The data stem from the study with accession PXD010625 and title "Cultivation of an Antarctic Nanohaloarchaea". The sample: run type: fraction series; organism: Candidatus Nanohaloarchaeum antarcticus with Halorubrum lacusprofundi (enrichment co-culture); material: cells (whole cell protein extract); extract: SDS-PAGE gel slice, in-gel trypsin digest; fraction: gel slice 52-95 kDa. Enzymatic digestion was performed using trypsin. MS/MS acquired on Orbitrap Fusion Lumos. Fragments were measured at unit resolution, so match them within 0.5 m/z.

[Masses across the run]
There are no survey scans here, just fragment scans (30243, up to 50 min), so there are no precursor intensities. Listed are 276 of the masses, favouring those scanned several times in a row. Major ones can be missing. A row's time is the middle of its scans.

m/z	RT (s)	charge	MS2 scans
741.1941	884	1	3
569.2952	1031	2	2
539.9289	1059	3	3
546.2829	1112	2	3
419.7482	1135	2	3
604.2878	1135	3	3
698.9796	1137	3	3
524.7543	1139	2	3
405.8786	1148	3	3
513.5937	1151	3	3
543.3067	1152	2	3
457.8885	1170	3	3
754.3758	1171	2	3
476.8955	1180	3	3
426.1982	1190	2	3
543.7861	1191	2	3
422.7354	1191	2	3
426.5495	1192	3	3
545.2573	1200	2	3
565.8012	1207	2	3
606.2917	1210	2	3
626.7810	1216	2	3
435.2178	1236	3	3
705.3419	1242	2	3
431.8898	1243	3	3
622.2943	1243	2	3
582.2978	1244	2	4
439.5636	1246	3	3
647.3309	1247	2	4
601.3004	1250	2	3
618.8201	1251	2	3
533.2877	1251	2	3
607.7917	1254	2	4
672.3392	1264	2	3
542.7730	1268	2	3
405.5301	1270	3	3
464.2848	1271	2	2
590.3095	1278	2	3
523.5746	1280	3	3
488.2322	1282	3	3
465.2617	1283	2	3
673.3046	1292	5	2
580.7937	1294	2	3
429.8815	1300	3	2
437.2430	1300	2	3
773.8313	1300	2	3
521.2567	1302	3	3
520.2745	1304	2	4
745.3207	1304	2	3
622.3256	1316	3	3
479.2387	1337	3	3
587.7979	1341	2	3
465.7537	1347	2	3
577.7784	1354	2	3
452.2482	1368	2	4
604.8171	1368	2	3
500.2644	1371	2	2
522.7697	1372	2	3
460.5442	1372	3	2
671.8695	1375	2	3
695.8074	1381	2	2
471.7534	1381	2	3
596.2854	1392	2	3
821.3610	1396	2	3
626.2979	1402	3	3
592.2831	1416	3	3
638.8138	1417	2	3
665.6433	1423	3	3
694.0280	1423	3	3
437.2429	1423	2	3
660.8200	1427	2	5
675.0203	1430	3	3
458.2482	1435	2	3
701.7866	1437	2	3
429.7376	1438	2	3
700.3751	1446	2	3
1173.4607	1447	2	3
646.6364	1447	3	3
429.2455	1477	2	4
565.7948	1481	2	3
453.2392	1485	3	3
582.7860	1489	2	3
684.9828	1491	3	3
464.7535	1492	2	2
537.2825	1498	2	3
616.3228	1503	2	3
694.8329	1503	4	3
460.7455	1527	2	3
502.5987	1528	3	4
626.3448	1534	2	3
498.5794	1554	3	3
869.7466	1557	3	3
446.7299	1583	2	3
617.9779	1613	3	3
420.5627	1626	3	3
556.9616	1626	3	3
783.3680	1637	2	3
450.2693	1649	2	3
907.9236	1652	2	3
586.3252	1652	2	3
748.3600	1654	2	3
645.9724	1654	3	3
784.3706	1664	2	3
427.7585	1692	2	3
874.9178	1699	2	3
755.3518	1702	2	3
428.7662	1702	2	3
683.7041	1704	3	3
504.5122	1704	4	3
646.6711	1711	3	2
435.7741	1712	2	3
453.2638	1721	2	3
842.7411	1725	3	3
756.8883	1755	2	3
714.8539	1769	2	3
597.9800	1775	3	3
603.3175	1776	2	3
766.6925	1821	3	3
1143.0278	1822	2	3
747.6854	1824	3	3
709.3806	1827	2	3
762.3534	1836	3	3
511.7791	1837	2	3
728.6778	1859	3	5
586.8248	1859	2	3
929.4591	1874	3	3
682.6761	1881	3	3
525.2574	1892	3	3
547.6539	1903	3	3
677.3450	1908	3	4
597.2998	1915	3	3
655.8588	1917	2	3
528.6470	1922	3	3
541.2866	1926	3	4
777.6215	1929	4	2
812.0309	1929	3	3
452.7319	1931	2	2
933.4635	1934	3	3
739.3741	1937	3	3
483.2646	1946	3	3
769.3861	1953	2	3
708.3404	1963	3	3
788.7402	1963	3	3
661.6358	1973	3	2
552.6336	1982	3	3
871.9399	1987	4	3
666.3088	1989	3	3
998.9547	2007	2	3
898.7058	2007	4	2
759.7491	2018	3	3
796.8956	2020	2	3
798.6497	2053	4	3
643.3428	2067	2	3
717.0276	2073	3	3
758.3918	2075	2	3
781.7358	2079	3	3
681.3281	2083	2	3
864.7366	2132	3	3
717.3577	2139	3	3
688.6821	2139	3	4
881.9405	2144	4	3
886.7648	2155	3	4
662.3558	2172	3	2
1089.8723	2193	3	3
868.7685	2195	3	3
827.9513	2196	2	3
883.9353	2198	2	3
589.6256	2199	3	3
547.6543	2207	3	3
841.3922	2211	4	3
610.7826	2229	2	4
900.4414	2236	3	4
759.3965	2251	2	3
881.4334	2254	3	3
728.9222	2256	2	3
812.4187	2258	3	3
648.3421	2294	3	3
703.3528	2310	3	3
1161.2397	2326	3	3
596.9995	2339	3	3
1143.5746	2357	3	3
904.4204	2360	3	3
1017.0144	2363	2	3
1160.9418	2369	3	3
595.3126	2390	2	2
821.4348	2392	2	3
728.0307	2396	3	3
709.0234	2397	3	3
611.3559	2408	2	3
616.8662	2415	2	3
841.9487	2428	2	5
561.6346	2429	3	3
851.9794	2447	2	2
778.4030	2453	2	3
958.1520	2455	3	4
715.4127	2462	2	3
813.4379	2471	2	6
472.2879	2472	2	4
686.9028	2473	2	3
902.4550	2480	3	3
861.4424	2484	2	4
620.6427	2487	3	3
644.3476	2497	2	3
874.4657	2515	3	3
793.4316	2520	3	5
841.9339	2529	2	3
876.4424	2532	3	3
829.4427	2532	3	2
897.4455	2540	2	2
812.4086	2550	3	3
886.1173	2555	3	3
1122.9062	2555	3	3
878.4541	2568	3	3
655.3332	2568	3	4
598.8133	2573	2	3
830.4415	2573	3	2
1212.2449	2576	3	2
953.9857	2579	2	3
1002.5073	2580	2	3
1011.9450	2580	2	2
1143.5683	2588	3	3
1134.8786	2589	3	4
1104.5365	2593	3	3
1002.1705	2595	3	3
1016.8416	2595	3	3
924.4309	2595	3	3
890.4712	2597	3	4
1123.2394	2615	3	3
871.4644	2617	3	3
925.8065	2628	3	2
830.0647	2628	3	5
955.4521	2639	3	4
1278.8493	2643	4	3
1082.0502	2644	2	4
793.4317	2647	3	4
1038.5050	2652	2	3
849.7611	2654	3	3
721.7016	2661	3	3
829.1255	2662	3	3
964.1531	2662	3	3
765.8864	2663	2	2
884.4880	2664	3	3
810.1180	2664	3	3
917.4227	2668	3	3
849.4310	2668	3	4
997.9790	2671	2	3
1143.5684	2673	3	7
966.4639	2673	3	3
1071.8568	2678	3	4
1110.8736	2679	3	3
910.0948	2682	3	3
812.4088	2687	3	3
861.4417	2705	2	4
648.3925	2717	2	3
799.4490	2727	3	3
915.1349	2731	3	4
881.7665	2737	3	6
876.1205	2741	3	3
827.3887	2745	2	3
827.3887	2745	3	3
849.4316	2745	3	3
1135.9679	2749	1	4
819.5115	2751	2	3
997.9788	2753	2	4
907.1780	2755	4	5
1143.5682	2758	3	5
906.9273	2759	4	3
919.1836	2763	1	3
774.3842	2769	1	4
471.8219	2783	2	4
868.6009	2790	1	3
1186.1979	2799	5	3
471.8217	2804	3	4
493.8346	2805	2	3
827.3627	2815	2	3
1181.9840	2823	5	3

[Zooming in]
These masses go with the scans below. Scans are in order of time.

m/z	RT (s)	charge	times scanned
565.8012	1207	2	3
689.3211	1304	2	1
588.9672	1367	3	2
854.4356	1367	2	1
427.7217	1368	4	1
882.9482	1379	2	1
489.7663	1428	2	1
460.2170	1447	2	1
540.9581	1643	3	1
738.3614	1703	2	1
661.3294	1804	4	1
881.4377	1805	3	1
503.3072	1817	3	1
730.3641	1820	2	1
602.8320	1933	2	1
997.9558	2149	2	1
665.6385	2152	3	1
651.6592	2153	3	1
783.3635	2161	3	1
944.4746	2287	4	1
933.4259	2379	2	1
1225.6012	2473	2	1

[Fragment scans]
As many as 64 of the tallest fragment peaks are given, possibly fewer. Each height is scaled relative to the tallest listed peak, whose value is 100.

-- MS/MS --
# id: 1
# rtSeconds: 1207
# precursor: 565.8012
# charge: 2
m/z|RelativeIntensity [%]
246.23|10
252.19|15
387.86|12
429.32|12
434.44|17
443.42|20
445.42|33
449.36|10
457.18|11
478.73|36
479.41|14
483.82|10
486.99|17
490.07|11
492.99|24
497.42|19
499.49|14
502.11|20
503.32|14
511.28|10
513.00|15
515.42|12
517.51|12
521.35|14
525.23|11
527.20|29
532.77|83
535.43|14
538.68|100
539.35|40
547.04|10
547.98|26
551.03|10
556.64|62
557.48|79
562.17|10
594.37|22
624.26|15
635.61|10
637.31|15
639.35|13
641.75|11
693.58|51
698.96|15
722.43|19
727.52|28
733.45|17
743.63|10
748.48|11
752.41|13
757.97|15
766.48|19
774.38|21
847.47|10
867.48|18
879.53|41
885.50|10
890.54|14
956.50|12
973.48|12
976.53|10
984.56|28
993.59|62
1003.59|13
Peaks accounted for: y(2) +VK (246.23), y(6) (766.48), y(7) +I (879.53), y(8) +N (993.59), y(8)²⁺ (497.42), b(2) +HN (252.19), b(5) +IND (594.37), b(6) +K (722.43), b(7) +Y (885.50), b(8) +V (984.56), y(6)-H2O (748.48), y(8)-NH3 (976.53), b(7)-H2O (867.48), prec-H2O²⁺ (556.64)
Peptide: HNINDKYVK
Conf.: 95%

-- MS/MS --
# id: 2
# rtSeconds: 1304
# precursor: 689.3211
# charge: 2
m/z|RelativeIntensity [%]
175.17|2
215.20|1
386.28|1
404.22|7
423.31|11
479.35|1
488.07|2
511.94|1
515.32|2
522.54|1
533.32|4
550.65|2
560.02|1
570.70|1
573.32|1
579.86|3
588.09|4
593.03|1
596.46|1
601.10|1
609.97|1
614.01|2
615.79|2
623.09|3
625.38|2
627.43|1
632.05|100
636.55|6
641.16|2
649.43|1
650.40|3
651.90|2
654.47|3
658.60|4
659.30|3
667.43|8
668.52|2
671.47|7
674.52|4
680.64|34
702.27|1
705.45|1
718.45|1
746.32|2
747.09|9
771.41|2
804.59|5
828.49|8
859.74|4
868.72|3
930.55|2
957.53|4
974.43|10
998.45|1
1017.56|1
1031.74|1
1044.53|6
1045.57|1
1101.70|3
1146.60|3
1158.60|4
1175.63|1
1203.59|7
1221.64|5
Peaks accounted for: y(5) (533.32), y(13)²⁺ (632.05), b(8) (746.32), b(12) (1146.60), b(13) +G (1203.59), y(8)-NH3 (828.49), y(10)-NH3 (1044.53), y(11)-NH3 (1101.70), y(12)-NH3 (1158.60), y(8)²⁺ or b(9)²⁺ (423.31), b(10) or y(9) (974.43), prec-H2O²⁺ (680.64)
Peptide: DSGGSEGRVEATGR
Conf.: 99%

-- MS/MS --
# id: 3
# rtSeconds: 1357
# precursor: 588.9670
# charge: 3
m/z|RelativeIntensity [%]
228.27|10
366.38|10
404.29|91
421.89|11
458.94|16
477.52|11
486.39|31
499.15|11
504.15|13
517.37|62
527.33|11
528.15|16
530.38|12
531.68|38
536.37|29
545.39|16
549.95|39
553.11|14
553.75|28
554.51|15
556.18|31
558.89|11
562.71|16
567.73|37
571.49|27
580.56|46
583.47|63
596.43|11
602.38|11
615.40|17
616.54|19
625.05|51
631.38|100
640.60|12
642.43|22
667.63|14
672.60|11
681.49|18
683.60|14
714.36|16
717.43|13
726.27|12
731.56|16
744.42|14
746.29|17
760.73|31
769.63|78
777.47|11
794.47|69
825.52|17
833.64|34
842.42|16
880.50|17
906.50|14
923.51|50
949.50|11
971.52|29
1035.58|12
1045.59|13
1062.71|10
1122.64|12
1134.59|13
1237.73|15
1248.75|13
Peaks accounted for: y(4) (404.29), y(5) +I (517.37), y(6) +N (631.38), y(7) +Y (794.47), y(8) +E (923.51), y(10) +AQ (1122.64), y(11) +D (1237.73), y(12)²⁺ +K (683.60), y(13)²⁺ +D[Carbamidomethyl] (769.63), y(14)²⁺ +K (833.64), y(14)³⁺ (556.18), b(6) (714.36), b(7) +Q (842.42), b(7)²⁺ (421.89), b(8) +E (971.52), b(8)²⁺ (486.39), b(9) +Y (1134.59), b(9)²⁺ (567.73), b(10) +N (1248.75), b(10)²⁺ (625.05), b(11)²⁺ +I (681.49), b(13)²⁺ +SA (760.73), y(7)-NH3 (777.47), y(8)-NH3 (906.50), b(9)-H2O²⁺ (558.89), b(11)-H2O²⁺ (672.60), a(5) (615.40), b(2) or y(2)-H2O (228.27)
Peptide: VKD[Carbamidomethyl]KDAQEYNISAAR
Conf.: 65%
Other possibilities: VKDKD[Carbamidomethyl]AQEYNISAAR, probability 15%; VKDK[Carbamidomethyl]DAQEYNISAAR, probability 5%; anything else, probability 15%
The site of the modification is ambiguous.

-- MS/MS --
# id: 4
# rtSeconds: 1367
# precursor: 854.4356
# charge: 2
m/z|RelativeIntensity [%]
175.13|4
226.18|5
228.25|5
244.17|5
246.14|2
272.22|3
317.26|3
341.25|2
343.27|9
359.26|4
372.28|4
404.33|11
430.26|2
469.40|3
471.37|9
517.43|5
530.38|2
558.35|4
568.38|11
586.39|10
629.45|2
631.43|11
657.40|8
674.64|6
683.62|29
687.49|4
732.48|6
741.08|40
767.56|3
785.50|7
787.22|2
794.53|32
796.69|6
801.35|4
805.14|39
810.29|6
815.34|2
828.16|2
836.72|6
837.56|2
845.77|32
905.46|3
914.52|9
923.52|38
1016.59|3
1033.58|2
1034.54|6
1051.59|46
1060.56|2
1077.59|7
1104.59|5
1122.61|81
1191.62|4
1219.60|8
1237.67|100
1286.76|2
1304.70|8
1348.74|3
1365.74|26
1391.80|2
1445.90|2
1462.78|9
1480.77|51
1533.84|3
Peaks accounted for: y(1) +R (175.13), y(2) +A (246.14), y(3) +A (317.26), y(4) +S (404.33), y(5) +I (517.43), y(6) +N (631.43), y(7) +Y (794.53), y(8) +E (923.52), y(9) +Q (1051.59), y(10) +A (1122.61), y(11) +D (1237.67), y(12) +K (1365.74), y(12)²⁺ (683.62), y(13) +D (1480.77), y(13)²⁺ (741.08), y(14)²⁺ +K (805.14), b(3) +VKD (343.27), b(4) +K (471.37), b(5) +D (586.39), b(6) +A (657.40), b(7) +Q (785.50), b(8) +E (914.52), b(9) +Y (1077.59), b(10) +N (1191.62), b(11) +I (1304.70), b(12) +S (1391.80), b(13) +A (1462.78), b(14) +A (1533.84), y(8)-H2O (905.46), y(9)-H2O (1033.58), y(9)-NH3 (1034.54), y(10)-H2O (1104.59), y(11)-H2O (1219.60), y(12)-NH3 (1348.74), b(5)-H2O (568.38), b(9)-NH3 (1060.56), b(11)-H2O (1286.76), b(13)-NH3 (1445.90), a(5) (558.35), a(6) (629.45), prec-H2O²⁺ (845.77)
Peptide: VKDKDAQEYNISAAR
Conf.: 99%

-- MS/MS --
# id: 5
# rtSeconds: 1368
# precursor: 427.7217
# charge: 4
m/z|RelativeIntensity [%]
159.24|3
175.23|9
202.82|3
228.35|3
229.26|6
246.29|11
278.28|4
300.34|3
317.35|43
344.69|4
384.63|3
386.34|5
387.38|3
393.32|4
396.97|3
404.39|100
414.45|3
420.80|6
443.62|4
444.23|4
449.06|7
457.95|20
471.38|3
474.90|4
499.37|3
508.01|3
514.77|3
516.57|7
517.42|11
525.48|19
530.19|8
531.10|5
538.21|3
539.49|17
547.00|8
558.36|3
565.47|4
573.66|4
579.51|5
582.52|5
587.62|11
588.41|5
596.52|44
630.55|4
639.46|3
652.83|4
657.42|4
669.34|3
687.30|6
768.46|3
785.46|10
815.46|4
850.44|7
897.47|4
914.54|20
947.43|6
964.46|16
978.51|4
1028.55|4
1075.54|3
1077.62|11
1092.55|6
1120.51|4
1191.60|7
Same neutral mass as scan 4, in a different charge state and at about the same time. Recurring here: scan 4's b(8), b(9), b(10), y(1), y(2), y(3), y(4) and y(5).
Peaks accounted for: y(1) +R (175.23), y(2) +A (246.29), y(3) +A (317.35), y(3)²⁺ (159.24), y(4) +S (404.39), y(5) +I (517.42), b(2) +VK (228.35), b(4) +DK (471.38), b(6) +DA (657.42), b(7) +Q (785.46), b(7)²⁺ (393.32), b(8) +E (914.54), b(8)²⁺ (457.95), b(9) +Y (1077.62), b(9)²⁺ (539.49), b(10) +N (1191.60), b(10)²⁺ (596.52), y(2)-NH3 (229.26), y(4)-H2O (386.34), y(5)-H2O (499.37), b(6)-H2O (639.46), b(7)-NH3 (768.46), b(10)-H2O²⁺ (587.62)
Peptide: VKDKDAQEYNISAAR
Conf.: 99%

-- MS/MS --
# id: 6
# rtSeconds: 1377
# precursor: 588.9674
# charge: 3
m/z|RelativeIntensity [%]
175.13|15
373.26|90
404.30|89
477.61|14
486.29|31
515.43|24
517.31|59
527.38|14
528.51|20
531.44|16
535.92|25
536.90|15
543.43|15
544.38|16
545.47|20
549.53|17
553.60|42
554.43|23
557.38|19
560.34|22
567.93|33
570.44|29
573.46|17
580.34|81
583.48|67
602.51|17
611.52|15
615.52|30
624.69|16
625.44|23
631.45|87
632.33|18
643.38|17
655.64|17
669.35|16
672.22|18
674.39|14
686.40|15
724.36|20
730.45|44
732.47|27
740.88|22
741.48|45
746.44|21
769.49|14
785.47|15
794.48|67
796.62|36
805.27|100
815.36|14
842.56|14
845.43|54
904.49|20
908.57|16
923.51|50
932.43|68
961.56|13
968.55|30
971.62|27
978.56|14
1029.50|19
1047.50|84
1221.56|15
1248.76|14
Compared with scan 5, the neutral mass is about 57.02 Da heavier. The peaks in common include that scan's y(1), y(4) and y(5). Shifted by that mass, divided by the ion's charge: that scan's b(4) to 528.51, b(7) to 842.56, b(8) to 971.62, b(8)²⁺ to 486.29, b(9)²⁺ to 567.93.
Peaks accounted for: y(1) +R (175.13), y(4) +SAA (404.30), y(5) +I (517.31), y(6) +N (631.45), y(7) +Y (794.48), y(8) +E (923.51), y(13)²⁺ (740.88), y(14)²⁺ +K (805.27), b(4) (528.51), b(5) +D (643.38), b(7) +AQ (842.56), b(8) +E (971.62), b(8)²⁺ (486.29), b(9)²⁺ +Y (567.93), b(10) +N (1248.76), y(12)-H2O²⁺ (674.39), a(6) (686.40), y(6) M+1 (632.33)
Peptide: [Carbamidomethyl]-VKDKDAQEYNISAAR
Conf.: 65%
Other possibilities: VKD[Carbamidomethyl]KDAQEYNISAAR, probability 5%; VKDKD[Carbamidomethyl]AQEYNISAAR, probability 5%; anything else, probability 25%
The site of the modification is ambiguous.

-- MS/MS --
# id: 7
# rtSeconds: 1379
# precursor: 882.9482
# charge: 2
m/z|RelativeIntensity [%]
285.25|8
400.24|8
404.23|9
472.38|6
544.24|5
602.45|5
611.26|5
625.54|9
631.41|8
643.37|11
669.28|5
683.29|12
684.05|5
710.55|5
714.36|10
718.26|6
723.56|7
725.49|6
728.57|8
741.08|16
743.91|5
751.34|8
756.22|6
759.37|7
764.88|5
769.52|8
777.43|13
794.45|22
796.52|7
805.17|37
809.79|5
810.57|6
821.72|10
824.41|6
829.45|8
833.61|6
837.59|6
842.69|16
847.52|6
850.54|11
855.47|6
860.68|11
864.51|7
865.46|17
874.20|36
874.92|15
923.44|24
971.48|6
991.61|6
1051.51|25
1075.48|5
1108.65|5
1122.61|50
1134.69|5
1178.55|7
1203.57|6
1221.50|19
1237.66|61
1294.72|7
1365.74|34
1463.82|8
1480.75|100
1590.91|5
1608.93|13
Compared with scan 5, the neutral mass is about 57.02 Da heavier. Recurring here: that scan's y(4). Shifted by that mass: scan 5's b(2) to 285.25, b(6) to 714.36, b(8) to 971.48, b(9) to 1134.69.
Peaks accounted for: y(4) (404.23), y(6) +NI (631.41), y(7) +Y (794.45), y(8) +E (923.44), y(9) +Q (1051.51), y(10) +A (1122.61), y(11) +D (1237.66), y(12) +K (1365.74), y(12)²⁺ (683.29), y(13) +D (1480.75), y(13)²⁺ (741.08), y(14) +K (1608.93), y(14)²⁺ (805.17), b(2) +[Carbamidomethyl]-VK (285.25), b(3) +D (400.24), b(5) +KD (643.37), b(6) +A (714.36), b(8) +QE (971.48), b(9) +Y (1134.69), y(7)-NH3 (777.43), y(13)-NH3 (1463.82), b(7)-H2O (824.41), prec-H2O²⁺ (874.20)
Peptide: [Carbamidomethyl]-VKDKDAQEYNISAAR
Conf.: 80%
Other possibilities: VK[Carbamidomethyl]DKDAQEYNISAAR, probability 5%; anything else, probability 15%
The site of the modification is ambiguous.

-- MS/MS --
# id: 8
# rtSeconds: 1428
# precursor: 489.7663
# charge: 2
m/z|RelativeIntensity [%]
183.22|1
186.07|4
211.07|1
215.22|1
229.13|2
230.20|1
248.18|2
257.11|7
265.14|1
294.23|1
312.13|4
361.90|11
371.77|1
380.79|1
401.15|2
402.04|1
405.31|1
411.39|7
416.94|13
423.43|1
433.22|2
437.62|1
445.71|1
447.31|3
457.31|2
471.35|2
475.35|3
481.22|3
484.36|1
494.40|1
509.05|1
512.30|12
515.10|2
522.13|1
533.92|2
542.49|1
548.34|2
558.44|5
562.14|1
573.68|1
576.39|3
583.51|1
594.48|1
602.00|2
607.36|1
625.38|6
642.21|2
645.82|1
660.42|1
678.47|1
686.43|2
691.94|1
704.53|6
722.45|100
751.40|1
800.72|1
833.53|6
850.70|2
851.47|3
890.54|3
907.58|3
Peaks accounted for: y(2) +TK (248.18), y(3) +Y (411.39), y(4) +T (512.30), y(5) +L (625.38), y(6) +P (722.45), y(6)²⁺ (361.90), y(8) +GQ (907.58), b(3) +AGQ (257.11), y(6)-H2O (704.53), y(7)-NH3 (833.53), y(7)-H2O²⁺ (416.94), y(8)-NH3 (890.54)
Peptide: AGQPLTYTK
Conf.: 99%

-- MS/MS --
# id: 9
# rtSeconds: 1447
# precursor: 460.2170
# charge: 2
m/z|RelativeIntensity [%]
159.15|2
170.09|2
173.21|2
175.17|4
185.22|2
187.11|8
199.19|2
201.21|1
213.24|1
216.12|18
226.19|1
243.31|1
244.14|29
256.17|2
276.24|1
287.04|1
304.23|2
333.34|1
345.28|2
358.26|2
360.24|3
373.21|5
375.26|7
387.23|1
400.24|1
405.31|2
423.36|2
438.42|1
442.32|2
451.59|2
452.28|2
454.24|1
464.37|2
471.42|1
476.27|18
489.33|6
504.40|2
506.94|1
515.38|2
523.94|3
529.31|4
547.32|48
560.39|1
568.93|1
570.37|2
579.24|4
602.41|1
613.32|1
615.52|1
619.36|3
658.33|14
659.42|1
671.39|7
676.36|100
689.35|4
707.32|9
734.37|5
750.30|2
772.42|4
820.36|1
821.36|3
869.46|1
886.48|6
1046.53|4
Peaks accounted for: y(1) +R (175.17), y(3) +AE (375.26), y(4) +T (476.27), y(5) +A (547.32), y(6) +E (676.36), b(2) +GW (244.14), b(3) +E (373.21), y(5)-H2O (529.31), y(6)-H2O (658.33), a(2) (216.12)
Peptide: GWEATAER
Conf.: 98%

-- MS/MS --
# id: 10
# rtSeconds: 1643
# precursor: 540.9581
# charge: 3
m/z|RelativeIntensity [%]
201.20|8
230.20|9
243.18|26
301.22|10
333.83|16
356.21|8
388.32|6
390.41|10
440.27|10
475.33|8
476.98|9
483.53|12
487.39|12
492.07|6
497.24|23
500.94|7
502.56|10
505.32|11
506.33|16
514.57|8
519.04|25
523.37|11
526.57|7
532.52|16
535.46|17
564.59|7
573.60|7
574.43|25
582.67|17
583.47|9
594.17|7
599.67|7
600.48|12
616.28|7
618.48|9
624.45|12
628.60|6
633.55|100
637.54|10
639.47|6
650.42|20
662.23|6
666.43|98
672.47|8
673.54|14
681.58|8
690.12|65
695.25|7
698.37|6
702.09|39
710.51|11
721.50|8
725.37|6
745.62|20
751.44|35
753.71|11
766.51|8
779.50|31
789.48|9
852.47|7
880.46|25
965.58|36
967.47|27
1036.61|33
Peaks accounted for: y(3) +HKR (440.27), y(5) +PE (666.43), y(5)²⁺ (333.83), y(6) +L (779.50), y(6)²⁺ (390.41), y(7) +W (965.58), y(7)²⁺ (483.53), y(8) +A (1036.61), y(8)²⁺ (519.04), y(10)²⁺ +TQ (633.55), y(11)²⁺ +I (690.12), b(3) +GGQ (243.18), b(4) +I (356.21), y(10)-H2O²⁺ (624.45)
Peptide: GGQITQAWLPEHKR
Conf.: 99%

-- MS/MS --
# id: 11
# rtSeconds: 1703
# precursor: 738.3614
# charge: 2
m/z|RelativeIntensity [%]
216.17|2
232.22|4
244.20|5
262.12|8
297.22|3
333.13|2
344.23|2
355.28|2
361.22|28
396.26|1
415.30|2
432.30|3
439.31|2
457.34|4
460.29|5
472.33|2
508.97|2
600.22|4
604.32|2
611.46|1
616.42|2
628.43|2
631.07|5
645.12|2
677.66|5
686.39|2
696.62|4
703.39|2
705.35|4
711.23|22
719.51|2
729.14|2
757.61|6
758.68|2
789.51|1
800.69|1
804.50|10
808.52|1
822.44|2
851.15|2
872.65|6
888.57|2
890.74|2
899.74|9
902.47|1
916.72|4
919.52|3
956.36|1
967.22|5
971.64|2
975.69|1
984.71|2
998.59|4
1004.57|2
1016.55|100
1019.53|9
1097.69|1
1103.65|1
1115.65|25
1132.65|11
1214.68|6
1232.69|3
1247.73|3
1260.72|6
Peaks accounted for: y(2) +GR (232.22), y(6) (616.42), y(7) +S (703.39), y(8) +T (804.50), y(9) +D (919.52), y(10) +P (1016.55), y(11) +V (1115.65), y(12) +V (1214.68), b(2) +M[Oxidation]N (262.12), b(3) +V (361.22), b(4) +V (460.29), y(10)-H2O (998.59), b(2)-H2O (244.20), b(3)-NH3 (344.23), a(3) (333.13), a(4) (432.30)
Peptide: M[Oxidation]NVVPDTSAVVDGR
Conf.: 99%

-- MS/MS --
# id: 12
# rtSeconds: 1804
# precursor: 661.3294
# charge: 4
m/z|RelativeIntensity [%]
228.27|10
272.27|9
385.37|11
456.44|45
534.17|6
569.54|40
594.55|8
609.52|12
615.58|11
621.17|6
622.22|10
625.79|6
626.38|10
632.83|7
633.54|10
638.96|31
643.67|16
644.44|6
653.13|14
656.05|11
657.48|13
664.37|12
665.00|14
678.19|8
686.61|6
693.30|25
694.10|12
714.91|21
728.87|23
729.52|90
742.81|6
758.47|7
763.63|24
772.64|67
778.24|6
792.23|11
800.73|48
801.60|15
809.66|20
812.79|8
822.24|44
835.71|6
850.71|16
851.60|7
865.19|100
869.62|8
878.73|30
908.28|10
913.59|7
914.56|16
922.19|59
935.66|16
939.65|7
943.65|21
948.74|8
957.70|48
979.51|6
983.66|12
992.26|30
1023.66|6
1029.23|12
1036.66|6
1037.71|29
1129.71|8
Peaks accounted for: y(2) +PR (272.27), y(3) +L (385.37), y(4) +A (456.44), y(5) +I (569.54), y(6) +C[Carbamidomethyl] (729.52), y(8) +NA (914.56), b(10)²⁺ (594.55), b(14)²⁺ (772.64), b(16)²⁺ +GQ (865.19), b(17)²⁺ +N (922.19), b(18)²⁺ +A (957.70), b(18)³⁺ (638.96), b(19)²⁺ +C[Carbamidomethyl] (1037.71), b(21)²⁺ +IA (1129.71), b(14)-H2O²⁺ (763.63), b(15)-H2O²⁺ (792.23), b(18)-H2O²⁺ (948.74), b(13)²⁺ or y(14)²⁺ (728.87), y(7) or b(15)²⁺ (800.73)
Peptide: GDSEIRRDEEVVASGQNAC[Carbamidomethyl]IALPR
Conf.: 99%

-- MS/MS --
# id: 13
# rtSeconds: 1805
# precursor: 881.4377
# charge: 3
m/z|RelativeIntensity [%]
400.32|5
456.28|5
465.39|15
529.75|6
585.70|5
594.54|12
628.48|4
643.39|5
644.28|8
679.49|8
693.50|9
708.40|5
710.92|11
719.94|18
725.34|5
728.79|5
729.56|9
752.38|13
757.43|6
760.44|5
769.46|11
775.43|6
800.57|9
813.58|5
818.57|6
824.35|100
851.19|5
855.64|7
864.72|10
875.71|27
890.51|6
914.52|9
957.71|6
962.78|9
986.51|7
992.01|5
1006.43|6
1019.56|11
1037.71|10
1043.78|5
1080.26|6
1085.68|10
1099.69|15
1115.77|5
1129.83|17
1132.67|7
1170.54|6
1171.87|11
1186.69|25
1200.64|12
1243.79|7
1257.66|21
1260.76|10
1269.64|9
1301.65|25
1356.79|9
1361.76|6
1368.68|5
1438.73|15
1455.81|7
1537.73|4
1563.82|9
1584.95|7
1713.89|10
The same neutral mass as scan 12, in a different charge state and at about the same time. The peaks in common include scan 12's b(10)²⁺, b(18)²⁺, b(19)²⁺, b(21)²⁺, y(4), y(6) and y(8).
Peaks accounted for: y(4) (456.28), y(6) +C[Carbamidomethyl]I (729.56), y(7) +A (800.57), y(8) +N (914.52), y(10) +GQ (1099.69), y(11) +S (1186.69), y(12) +A (1257.66), y(13) +V (1356.79), y(14) +V (1455.81), y(15) +E (1584.95), y(16) +E (1713.89), y(20)³⁺ (752.38), y(22)³⁺ +SE (824.35), b(8)²⁺ (465.39), b(9)²⁺ +E (529.75), b(10)²⁺ +E (594.54), b(11)²⁺ +V (644.28), b(12)²⁺ +V (693.50), b(18)²⁺ (957.71), b(19)²⁺ +C[Carbamidomethyl] (1037.71), b(21)²⁺ +IA (1129.83), b(10)-NH3 (1170.54), b(11)-NH3 (1269.64), b(12)-NH3 (1368.68), b(13)-H2O or y(14)-NH3 (1438.73), prec-H2O³⁺ (875.71)
Peptide: GDSEIRRDEEVVASGQNAC[Carbamidomethyl]IALPR
Conf.: 99%

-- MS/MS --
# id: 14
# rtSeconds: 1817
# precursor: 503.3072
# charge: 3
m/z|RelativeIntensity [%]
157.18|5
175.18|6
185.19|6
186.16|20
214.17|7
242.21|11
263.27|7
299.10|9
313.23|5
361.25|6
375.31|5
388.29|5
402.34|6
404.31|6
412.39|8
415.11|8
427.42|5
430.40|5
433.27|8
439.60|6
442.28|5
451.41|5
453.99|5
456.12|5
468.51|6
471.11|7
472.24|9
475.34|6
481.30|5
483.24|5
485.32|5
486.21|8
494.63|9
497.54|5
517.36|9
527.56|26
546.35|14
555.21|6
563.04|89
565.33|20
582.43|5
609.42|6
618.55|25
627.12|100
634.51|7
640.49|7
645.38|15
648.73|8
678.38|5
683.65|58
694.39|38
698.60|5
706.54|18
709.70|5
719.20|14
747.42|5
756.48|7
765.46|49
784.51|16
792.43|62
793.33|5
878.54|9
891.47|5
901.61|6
Peaks accounted for: y(1) +R (175.18), y(4) +GVV (430.40), y(5) +S (517.36), y(8) +PAV (784.51), y(10)²⁺ +LR (527.56), y(11)²⁺ +A (563.04), y(12)²⁺ +Q (627.12), y(13)²⁺ +L (683.65), y(14)²⁺ +A (719.20), y(4)-H2O or y(12)-H2O³⁺ (412.39)
Peptide: AALQALRPAVSGVVR
Conf.: 99%

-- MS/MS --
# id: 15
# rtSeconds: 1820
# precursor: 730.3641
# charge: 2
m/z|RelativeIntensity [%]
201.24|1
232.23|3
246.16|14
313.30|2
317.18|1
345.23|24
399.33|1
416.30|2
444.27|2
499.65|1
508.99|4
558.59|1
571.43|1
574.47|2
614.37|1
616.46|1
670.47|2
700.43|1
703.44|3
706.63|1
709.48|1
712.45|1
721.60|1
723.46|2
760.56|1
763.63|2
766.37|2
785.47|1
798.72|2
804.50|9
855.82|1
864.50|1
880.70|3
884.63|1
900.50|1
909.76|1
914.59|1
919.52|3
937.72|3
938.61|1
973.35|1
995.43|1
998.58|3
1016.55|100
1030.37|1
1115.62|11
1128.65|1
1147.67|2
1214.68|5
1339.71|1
Relative to scan 11, this peptide measures about 15.99 Da lighter. Recurring here: scan 11's y(2), y(7), y(8), y(9), y(10), y(11) and y(12). Moved by the same mass: that scan's b(2) to 246.16, b(3) to 345.23, b(4) to 444.27.
Peaks accounted for: y(2) +GR (232.23), y(7) (703.44), y(8) +T (804.50), y(9) +D (919.52), y(10) +P (1016.55), y(10)²⁺ (508.99), y(11) +V (1115.62), y(12) +V (1214.68), b(2) +MN (246.16), b(3) +V (345.23), b(4) +V (444.27), y(10)-H2O (998.58)
Peptide: MNVVPDTSAVVDGR
Conf.: 99%

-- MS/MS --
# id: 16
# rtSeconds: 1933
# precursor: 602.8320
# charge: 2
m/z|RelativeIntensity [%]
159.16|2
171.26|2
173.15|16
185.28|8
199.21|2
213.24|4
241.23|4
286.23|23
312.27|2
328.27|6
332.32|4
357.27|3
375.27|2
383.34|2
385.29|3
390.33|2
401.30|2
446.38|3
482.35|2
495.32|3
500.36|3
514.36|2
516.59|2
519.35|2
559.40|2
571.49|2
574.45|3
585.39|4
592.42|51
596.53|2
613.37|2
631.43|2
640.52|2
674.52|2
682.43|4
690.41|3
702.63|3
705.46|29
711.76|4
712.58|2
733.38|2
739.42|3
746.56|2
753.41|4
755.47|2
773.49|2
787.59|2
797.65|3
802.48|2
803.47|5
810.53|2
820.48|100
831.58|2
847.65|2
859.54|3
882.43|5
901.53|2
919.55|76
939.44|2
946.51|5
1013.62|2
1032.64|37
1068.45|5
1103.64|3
Peaks accounted for: y(4) (332.32), y(5) +Y (495.32), y(6) +P (592.42), y(7) +L (705.46), y(8) +D (820.48), y(9) +V (919.55), y(10) +L (1032.64), y(11) +A (1103.64), b(2) +TA (173.15), b(3) +L (286.23), b(4) +V (385.29), b(5) +D (500.36), b(6) +L (613.37), y(8)-NH3 (803.47), b(5)-H2O (482.35), a(4) (357.27), a(6) (585.39), a(7) (682.43)
Peptide: TALVDLPYGGAK
Conf.: 99%

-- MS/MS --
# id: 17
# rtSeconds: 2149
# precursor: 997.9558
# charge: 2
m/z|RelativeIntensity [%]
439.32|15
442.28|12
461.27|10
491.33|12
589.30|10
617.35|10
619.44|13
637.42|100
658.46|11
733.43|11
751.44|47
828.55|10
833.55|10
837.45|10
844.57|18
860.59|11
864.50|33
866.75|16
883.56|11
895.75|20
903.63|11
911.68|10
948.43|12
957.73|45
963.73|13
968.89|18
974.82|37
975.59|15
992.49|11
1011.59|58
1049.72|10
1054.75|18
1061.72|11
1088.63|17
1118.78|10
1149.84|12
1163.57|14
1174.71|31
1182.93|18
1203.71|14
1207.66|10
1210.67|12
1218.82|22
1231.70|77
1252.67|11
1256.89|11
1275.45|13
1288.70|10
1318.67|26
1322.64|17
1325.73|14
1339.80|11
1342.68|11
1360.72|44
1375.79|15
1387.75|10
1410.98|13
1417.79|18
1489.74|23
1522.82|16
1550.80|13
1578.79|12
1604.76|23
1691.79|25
Peaks accounted for: y(3) +YEK (439.32), y(5) +PT (637.42), y(6) +N (751.44), y(7) +L (864.50), y(8) +F (1011.59), y(9) +Y (1174.71), y(10) +G (1231.70), y(11) +E (1360.72), y(12) +E (1489.74), y(13) +D (1604.76), y(14) +S (1691.79), y(16)²⁺ +GF (948.43), y(6)-H2O (733.43), y(11)-H2O (1342.68), b(6)-H2O (617.35)
Peptide: VGFSDEEGYFLNPTYEK
Conf.: 99%

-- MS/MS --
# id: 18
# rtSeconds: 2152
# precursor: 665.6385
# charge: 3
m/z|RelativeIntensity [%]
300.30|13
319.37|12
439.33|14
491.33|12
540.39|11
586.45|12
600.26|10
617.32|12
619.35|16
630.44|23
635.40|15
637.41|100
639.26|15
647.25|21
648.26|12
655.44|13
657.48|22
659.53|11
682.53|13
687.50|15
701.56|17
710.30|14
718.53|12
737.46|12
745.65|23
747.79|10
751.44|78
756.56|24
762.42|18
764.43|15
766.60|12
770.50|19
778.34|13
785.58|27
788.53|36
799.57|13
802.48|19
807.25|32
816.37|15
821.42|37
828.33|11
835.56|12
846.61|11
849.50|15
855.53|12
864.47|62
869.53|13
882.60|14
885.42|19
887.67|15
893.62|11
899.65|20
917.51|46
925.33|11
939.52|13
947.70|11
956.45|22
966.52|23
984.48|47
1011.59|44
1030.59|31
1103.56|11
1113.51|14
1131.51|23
Same neutral mass as scan 17, in a different charge state and at about the same time. Shared peaks include that scan's y(3), y(5), y(6), y(7) and y(8).
Peaks accounted for: y(3) +YEK (439.33), y(4) +T (540.39), y(5) +P (637.41), y(5)²⁺ (319.37), y(6) +N (751.44), y(7) +L (864.47), y(8) +F (1011.59), y(12)²⁺ (745.65), y(14)²⁺ +SD (846.61), b(6) (635.40), b(7) +E (764.43), b(8) +G (821.42), b(9) +Y (984.48), b(10) +F (1131.51), y(5)-H2O (619.35), b(6)-H2O (617.32), b(10)-H2O (1113.51)
Peptide: VGFSDEEGYFLNPTYEK
Conf.: 99%

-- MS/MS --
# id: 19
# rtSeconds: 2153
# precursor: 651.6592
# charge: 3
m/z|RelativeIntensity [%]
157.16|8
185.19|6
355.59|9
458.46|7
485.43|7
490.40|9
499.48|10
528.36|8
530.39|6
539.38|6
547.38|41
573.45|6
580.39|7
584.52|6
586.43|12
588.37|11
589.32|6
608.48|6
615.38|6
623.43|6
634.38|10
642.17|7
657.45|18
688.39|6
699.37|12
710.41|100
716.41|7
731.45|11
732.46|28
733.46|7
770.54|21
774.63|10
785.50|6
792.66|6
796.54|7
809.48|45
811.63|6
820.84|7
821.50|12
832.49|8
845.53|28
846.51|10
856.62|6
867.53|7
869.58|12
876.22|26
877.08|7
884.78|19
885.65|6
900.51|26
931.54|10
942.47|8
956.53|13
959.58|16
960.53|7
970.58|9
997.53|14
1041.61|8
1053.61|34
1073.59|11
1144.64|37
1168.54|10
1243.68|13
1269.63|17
Peaks accounted for: y(4) (547.38), y(5) +Y (710.41), y(6) +V (809.48), y(7) +F (956.53), y(8) +P (1053.61), y(9) +D (1168.54), y(10) +T (1269.63), y(11)²⁺ +K (699.37), y(12)²⁺ +W (792.66), y(13)²⁺ +G (820.84), b(2) +AL (185.19), b(7) (785.50), b(8) +D (900.51), b(9) +P (997.53), b(9)²⁺ (499.48), b(10) +F (1144.64), b(11) +V (1243.68), b(13)²⁺ +YG (732.46), y(4)-NH3 (530.39), y(14)-H2O²⁺ (876.22), b(5)-NH3 (539.38), a(5) (528.36), a(2) or y(1)-H2O (157.16), y(3) or b(9)-H2O²⁺ (490.40)
Peptide: ALQGWKTDPFVYGWER
Conf.: 99%

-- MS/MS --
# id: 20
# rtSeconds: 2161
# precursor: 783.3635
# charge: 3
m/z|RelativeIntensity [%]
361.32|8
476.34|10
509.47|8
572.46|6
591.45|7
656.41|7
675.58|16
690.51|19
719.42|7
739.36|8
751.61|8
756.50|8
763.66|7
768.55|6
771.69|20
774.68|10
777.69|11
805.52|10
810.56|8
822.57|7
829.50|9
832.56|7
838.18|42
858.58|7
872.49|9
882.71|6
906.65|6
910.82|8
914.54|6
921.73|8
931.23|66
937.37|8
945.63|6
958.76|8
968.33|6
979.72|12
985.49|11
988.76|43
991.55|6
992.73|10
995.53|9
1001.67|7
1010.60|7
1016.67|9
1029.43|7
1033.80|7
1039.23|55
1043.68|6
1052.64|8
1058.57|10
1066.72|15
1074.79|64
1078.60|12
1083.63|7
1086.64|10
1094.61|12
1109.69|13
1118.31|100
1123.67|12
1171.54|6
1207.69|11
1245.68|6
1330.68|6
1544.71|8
Peaks accounted for: y(3) +SVR (361.32), y(4) +D (476.34), y(5) +D (591.45), y(6) +V (690.51), y(7) +D (805.52), y(8) +W (991.55), y(9) +S (1078.60), y(11)²⁺ +RD (675.58), y(14)²⁺ +LPD (838.18), y(15)²⁺ +W (931.23), y(16)²⁺ +D (988.76), y(17)²⁺ +T (1039.23), y(18)²⁺ +A (1074.79), y(19)²⁺ +S (1118.31), b(16)²⁺ (937.37), y(13)-NH3 (1544.71), y(16)-H2O²⁺ (979.72), b(6)-H2O (656.41), b(13)-H2O²⁺ (763.66), b(17)-H2O²⁺ (985.49), prec-H2O³⁺ (777.69)
Peptide: ISATDWLPDRDSWDVDDSVR
Conf.: 99%

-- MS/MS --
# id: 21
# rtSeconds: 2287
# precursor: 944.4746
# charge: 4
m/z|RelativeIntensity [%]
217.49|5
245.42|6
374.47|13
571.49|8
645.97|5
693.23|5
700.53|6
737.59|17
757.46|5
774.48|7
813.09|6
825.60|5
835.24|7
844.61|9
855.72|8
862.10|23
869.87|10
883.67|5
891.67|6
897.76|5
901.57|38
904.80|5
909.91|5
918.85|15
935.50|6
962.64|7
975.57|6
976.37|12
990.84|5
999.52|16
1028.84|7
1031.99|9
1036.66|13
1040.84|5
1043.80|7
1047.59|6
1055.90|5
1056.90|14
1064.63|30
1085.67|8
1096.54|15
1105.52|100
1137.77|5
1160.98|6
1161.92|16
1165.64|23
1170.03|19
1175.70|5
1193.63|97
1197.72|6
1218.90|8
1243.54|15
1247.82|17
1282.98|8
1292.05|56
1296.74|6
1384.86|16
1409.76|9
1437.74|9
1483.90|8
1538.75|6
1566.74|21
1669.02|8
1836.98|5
Peaks accounted for: y(9) (1043.80), y(11) +GF (1247.82), y(12) +H (1384.86), y(12)²⁺ (693.23), y(13) +V (1483.90), y(15) +GK (1669.02), y(15)²⁺ (835.24), y(16)²⁺ +I (891.67), y(18)²⁺ +NT (999.52), y(19)²⁺ +D (1056.90), y(20)²⁺ +P (1105.52), y(21)²⁺ +E (1170.03), y(22)²⁺ +F (1243.54), y(23)²⁺ +P (1292.05), b(5) (571.49), b(6) +E (700.53), b(7) +G (757.46), b(8) +S (844.61), b(9) +G (901.57), b(10) +Y (1064.63), b(11) +E (1193.63), b(12)²⁺ +P (645.97), b(13) +F (1437.74), b(14) +E (1566.74), y(23)-H2O²⁺ (1282.98), y(23)-H2O³⁺ (855.72), b(11)-H2O (1175.70), b(21)-H2O²⁺ (1137.77), a(10) (1036.66), a(11) (1165.64), a(13) (1409.76)
Peptide: VREADEGSGYEPFEPDNTIGKVHGFTGNWLVLIK
Conf.: 99%

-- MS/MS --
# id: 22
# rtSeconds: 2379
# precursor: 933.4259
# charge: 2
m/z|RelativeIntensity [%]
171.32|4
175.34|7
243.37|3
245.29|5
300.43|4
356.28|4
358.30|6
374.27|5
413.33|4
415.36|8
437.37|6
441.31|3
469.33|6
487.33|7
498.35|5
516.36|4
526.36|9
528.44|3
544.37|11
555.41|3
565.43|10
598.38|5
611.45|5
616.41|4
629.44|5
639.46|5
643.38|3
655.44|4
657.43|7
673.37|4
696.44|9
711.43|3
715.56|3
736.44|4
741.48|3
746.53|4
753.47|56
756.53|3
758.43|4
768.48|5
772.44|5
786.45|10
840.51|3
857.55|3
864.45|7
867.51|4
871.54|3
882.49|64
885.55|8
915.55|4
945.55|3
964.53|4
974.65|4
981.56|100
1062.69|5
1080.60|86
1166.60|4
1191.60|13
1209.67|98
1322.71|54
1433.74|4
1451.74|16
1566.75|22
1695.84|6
Peaks accounted for: y(1) +R (175.34), y(3) +FD (437.37), y(4) +Q (565.43), y(5) +M (696.44), y(6) +G (753.47), y(7) +E (882.49), y(8) +V (981.56), y(9) +V (1080.60), y(10) +E (1209.67), y(11) +L (1322.71), y(12) +E (1451.74), y(13) +D (1566.75), y(14) +E (1695.84), b(2) +GL (171.32), b(4) +ED (415.36), b(5) +E (544.37), b(6) +L (657.43), b(7) +E (786.45), b(8) +V (885.55), y(6)-NH3 (736.44), y(7)-H2O (864.45), y(8)-NH3 (964.53), y(9)-H2O (1062.69), y(10)-H2O (1191.60), y(12)-H2O (1433.74), b(5)-H2O (526.36), b(6)-H2O (639.46), b(7)-H2O (768.48), b(8)-H2O (867.51), a(5) (516.36), a(6) (629.44), a(7) (758.43), a(8) (857.55)
Peptide: GLEDELEVVEGMQFDR
Conf.: 90%

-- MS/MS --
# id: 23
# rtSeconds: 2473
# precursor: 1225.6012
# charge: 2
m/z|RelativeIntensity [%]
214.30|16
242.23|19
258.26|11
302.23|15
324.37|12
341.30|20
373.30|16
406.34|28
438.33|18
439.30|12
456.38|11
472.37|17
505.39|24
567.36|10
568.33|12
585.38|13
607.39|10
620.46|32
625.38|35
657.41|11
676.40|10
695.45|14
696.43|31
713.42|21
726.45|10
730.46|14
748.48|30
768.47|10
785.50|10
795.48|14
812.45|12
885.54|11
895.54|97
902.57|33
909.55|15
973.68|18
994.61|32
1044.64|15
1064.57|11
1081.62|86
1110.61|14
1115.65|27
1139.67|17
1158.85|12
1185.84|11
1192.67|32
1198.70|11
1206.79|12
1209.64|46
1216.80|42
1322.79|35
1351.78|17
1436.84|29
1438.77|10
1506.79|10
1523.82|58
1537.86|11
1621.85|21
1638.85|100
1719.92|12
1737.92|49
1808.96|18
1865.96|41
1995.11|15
Peaks accounted for: y(3) +MQK (406.34), y(4) +V (505.39), y(5) +D (620.46), y(6) +Q (748.48), y(7) +F (895.54), y(8) +V (994.61), y(9) +S (1081.62), y(10) +Q (1209.64), y(11) +L (1322.79), y(12) +N (1436.84), y(13) +S (1523.82), y(14) +D (1638.85), y(15) +V (1737.92), y(16) +A (1808.96), y(17) +G (1865.96), y(18) +E (1995.11), b(2) +QL (242.23), b(3) +V (341.30), b(4) +D (456.38), b(5) +E (585.38), b(7) +GA (713.42), b(8) +V (812.45), y(2)-NH3 (258.26), y(6)-H2O (730.46), y(9)-NH3 (1064.57), y(10)-NH3 (1192.67), y(13)-NH3 (1506.79), y(14)-NH3 (1621.85), y(15)-H2O (1719.92), b(3)-NH3 (324.37), b(4)-H2O (438.33), b(5)-H2O (567.36), b(5)-NH3 (568.33), b(6)-NH3 (625.38), b(7)-H2O (695.45), b(7)-NH3 (696.43), b(8)-NH3 (795.48), b(9)-H2O (909.55), b(11)-H2O (1110.61), b(13)-H2O (1351.78), b(14)-H2O (1438.77), b(15)-H2O (1537.86), a(2) (214.30), prec-H2O²⁺ (1216.80)
Peptide: QLVDEGAVDSNLQSVFQDVMQK
Conf.: 99%

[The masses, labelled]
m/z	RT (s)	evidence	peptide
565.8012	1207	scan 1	HNINDKYVK
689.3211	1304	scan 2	DSGGSEGRVEATGR
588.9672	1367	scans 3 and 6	VKD[Carbamidomethyl]KDAQEYNISAAR (site uncertain)
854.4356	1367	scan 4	VKDKDAQEYNISAAR
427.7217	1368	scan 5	VKDKDAQEYNISAAR
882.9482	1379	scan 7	[Carbamidomethyl]-VKDKDAQEYNISAAR (site uncertain)
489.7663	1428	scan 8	AGQPLTYTK
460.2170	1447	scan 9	GWEATAER
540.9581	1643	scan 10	GGQITQAWLPEHKR
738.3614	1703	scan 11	M[Oxidation]NVVPDTSAVVDGR
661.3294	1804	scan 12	GDSEIRRDEEVVASGQNAC[Carbamidomethyl]IALPR
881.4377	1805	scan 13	GDSEIRRDEEVVASGQNAC[Carbamidomethyl]IALPR
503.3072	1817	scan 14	AALQALRPAVSGVVR
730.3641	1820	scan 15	MNVVPDTSAVVDGR
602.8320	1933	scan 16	TALVDLPYGGAK
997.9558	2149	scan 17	VGFSDEEGYFLNPTYEK
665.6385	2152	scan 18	VGFSDEEGYFLNPTYEK
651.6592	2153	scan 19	ALQGWKTDPFVYGWER
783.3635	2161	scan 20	ISATDWLPDRDSWDVDDSVR
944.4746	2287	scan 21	VREADEGSGYEPFEPDNTIGKVHGFTGNWLVLIK
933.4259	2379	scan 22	GLEDELEVVEGMQFDR
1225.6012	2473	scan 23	QLVDEGAVDSNLQSVFQDVMQK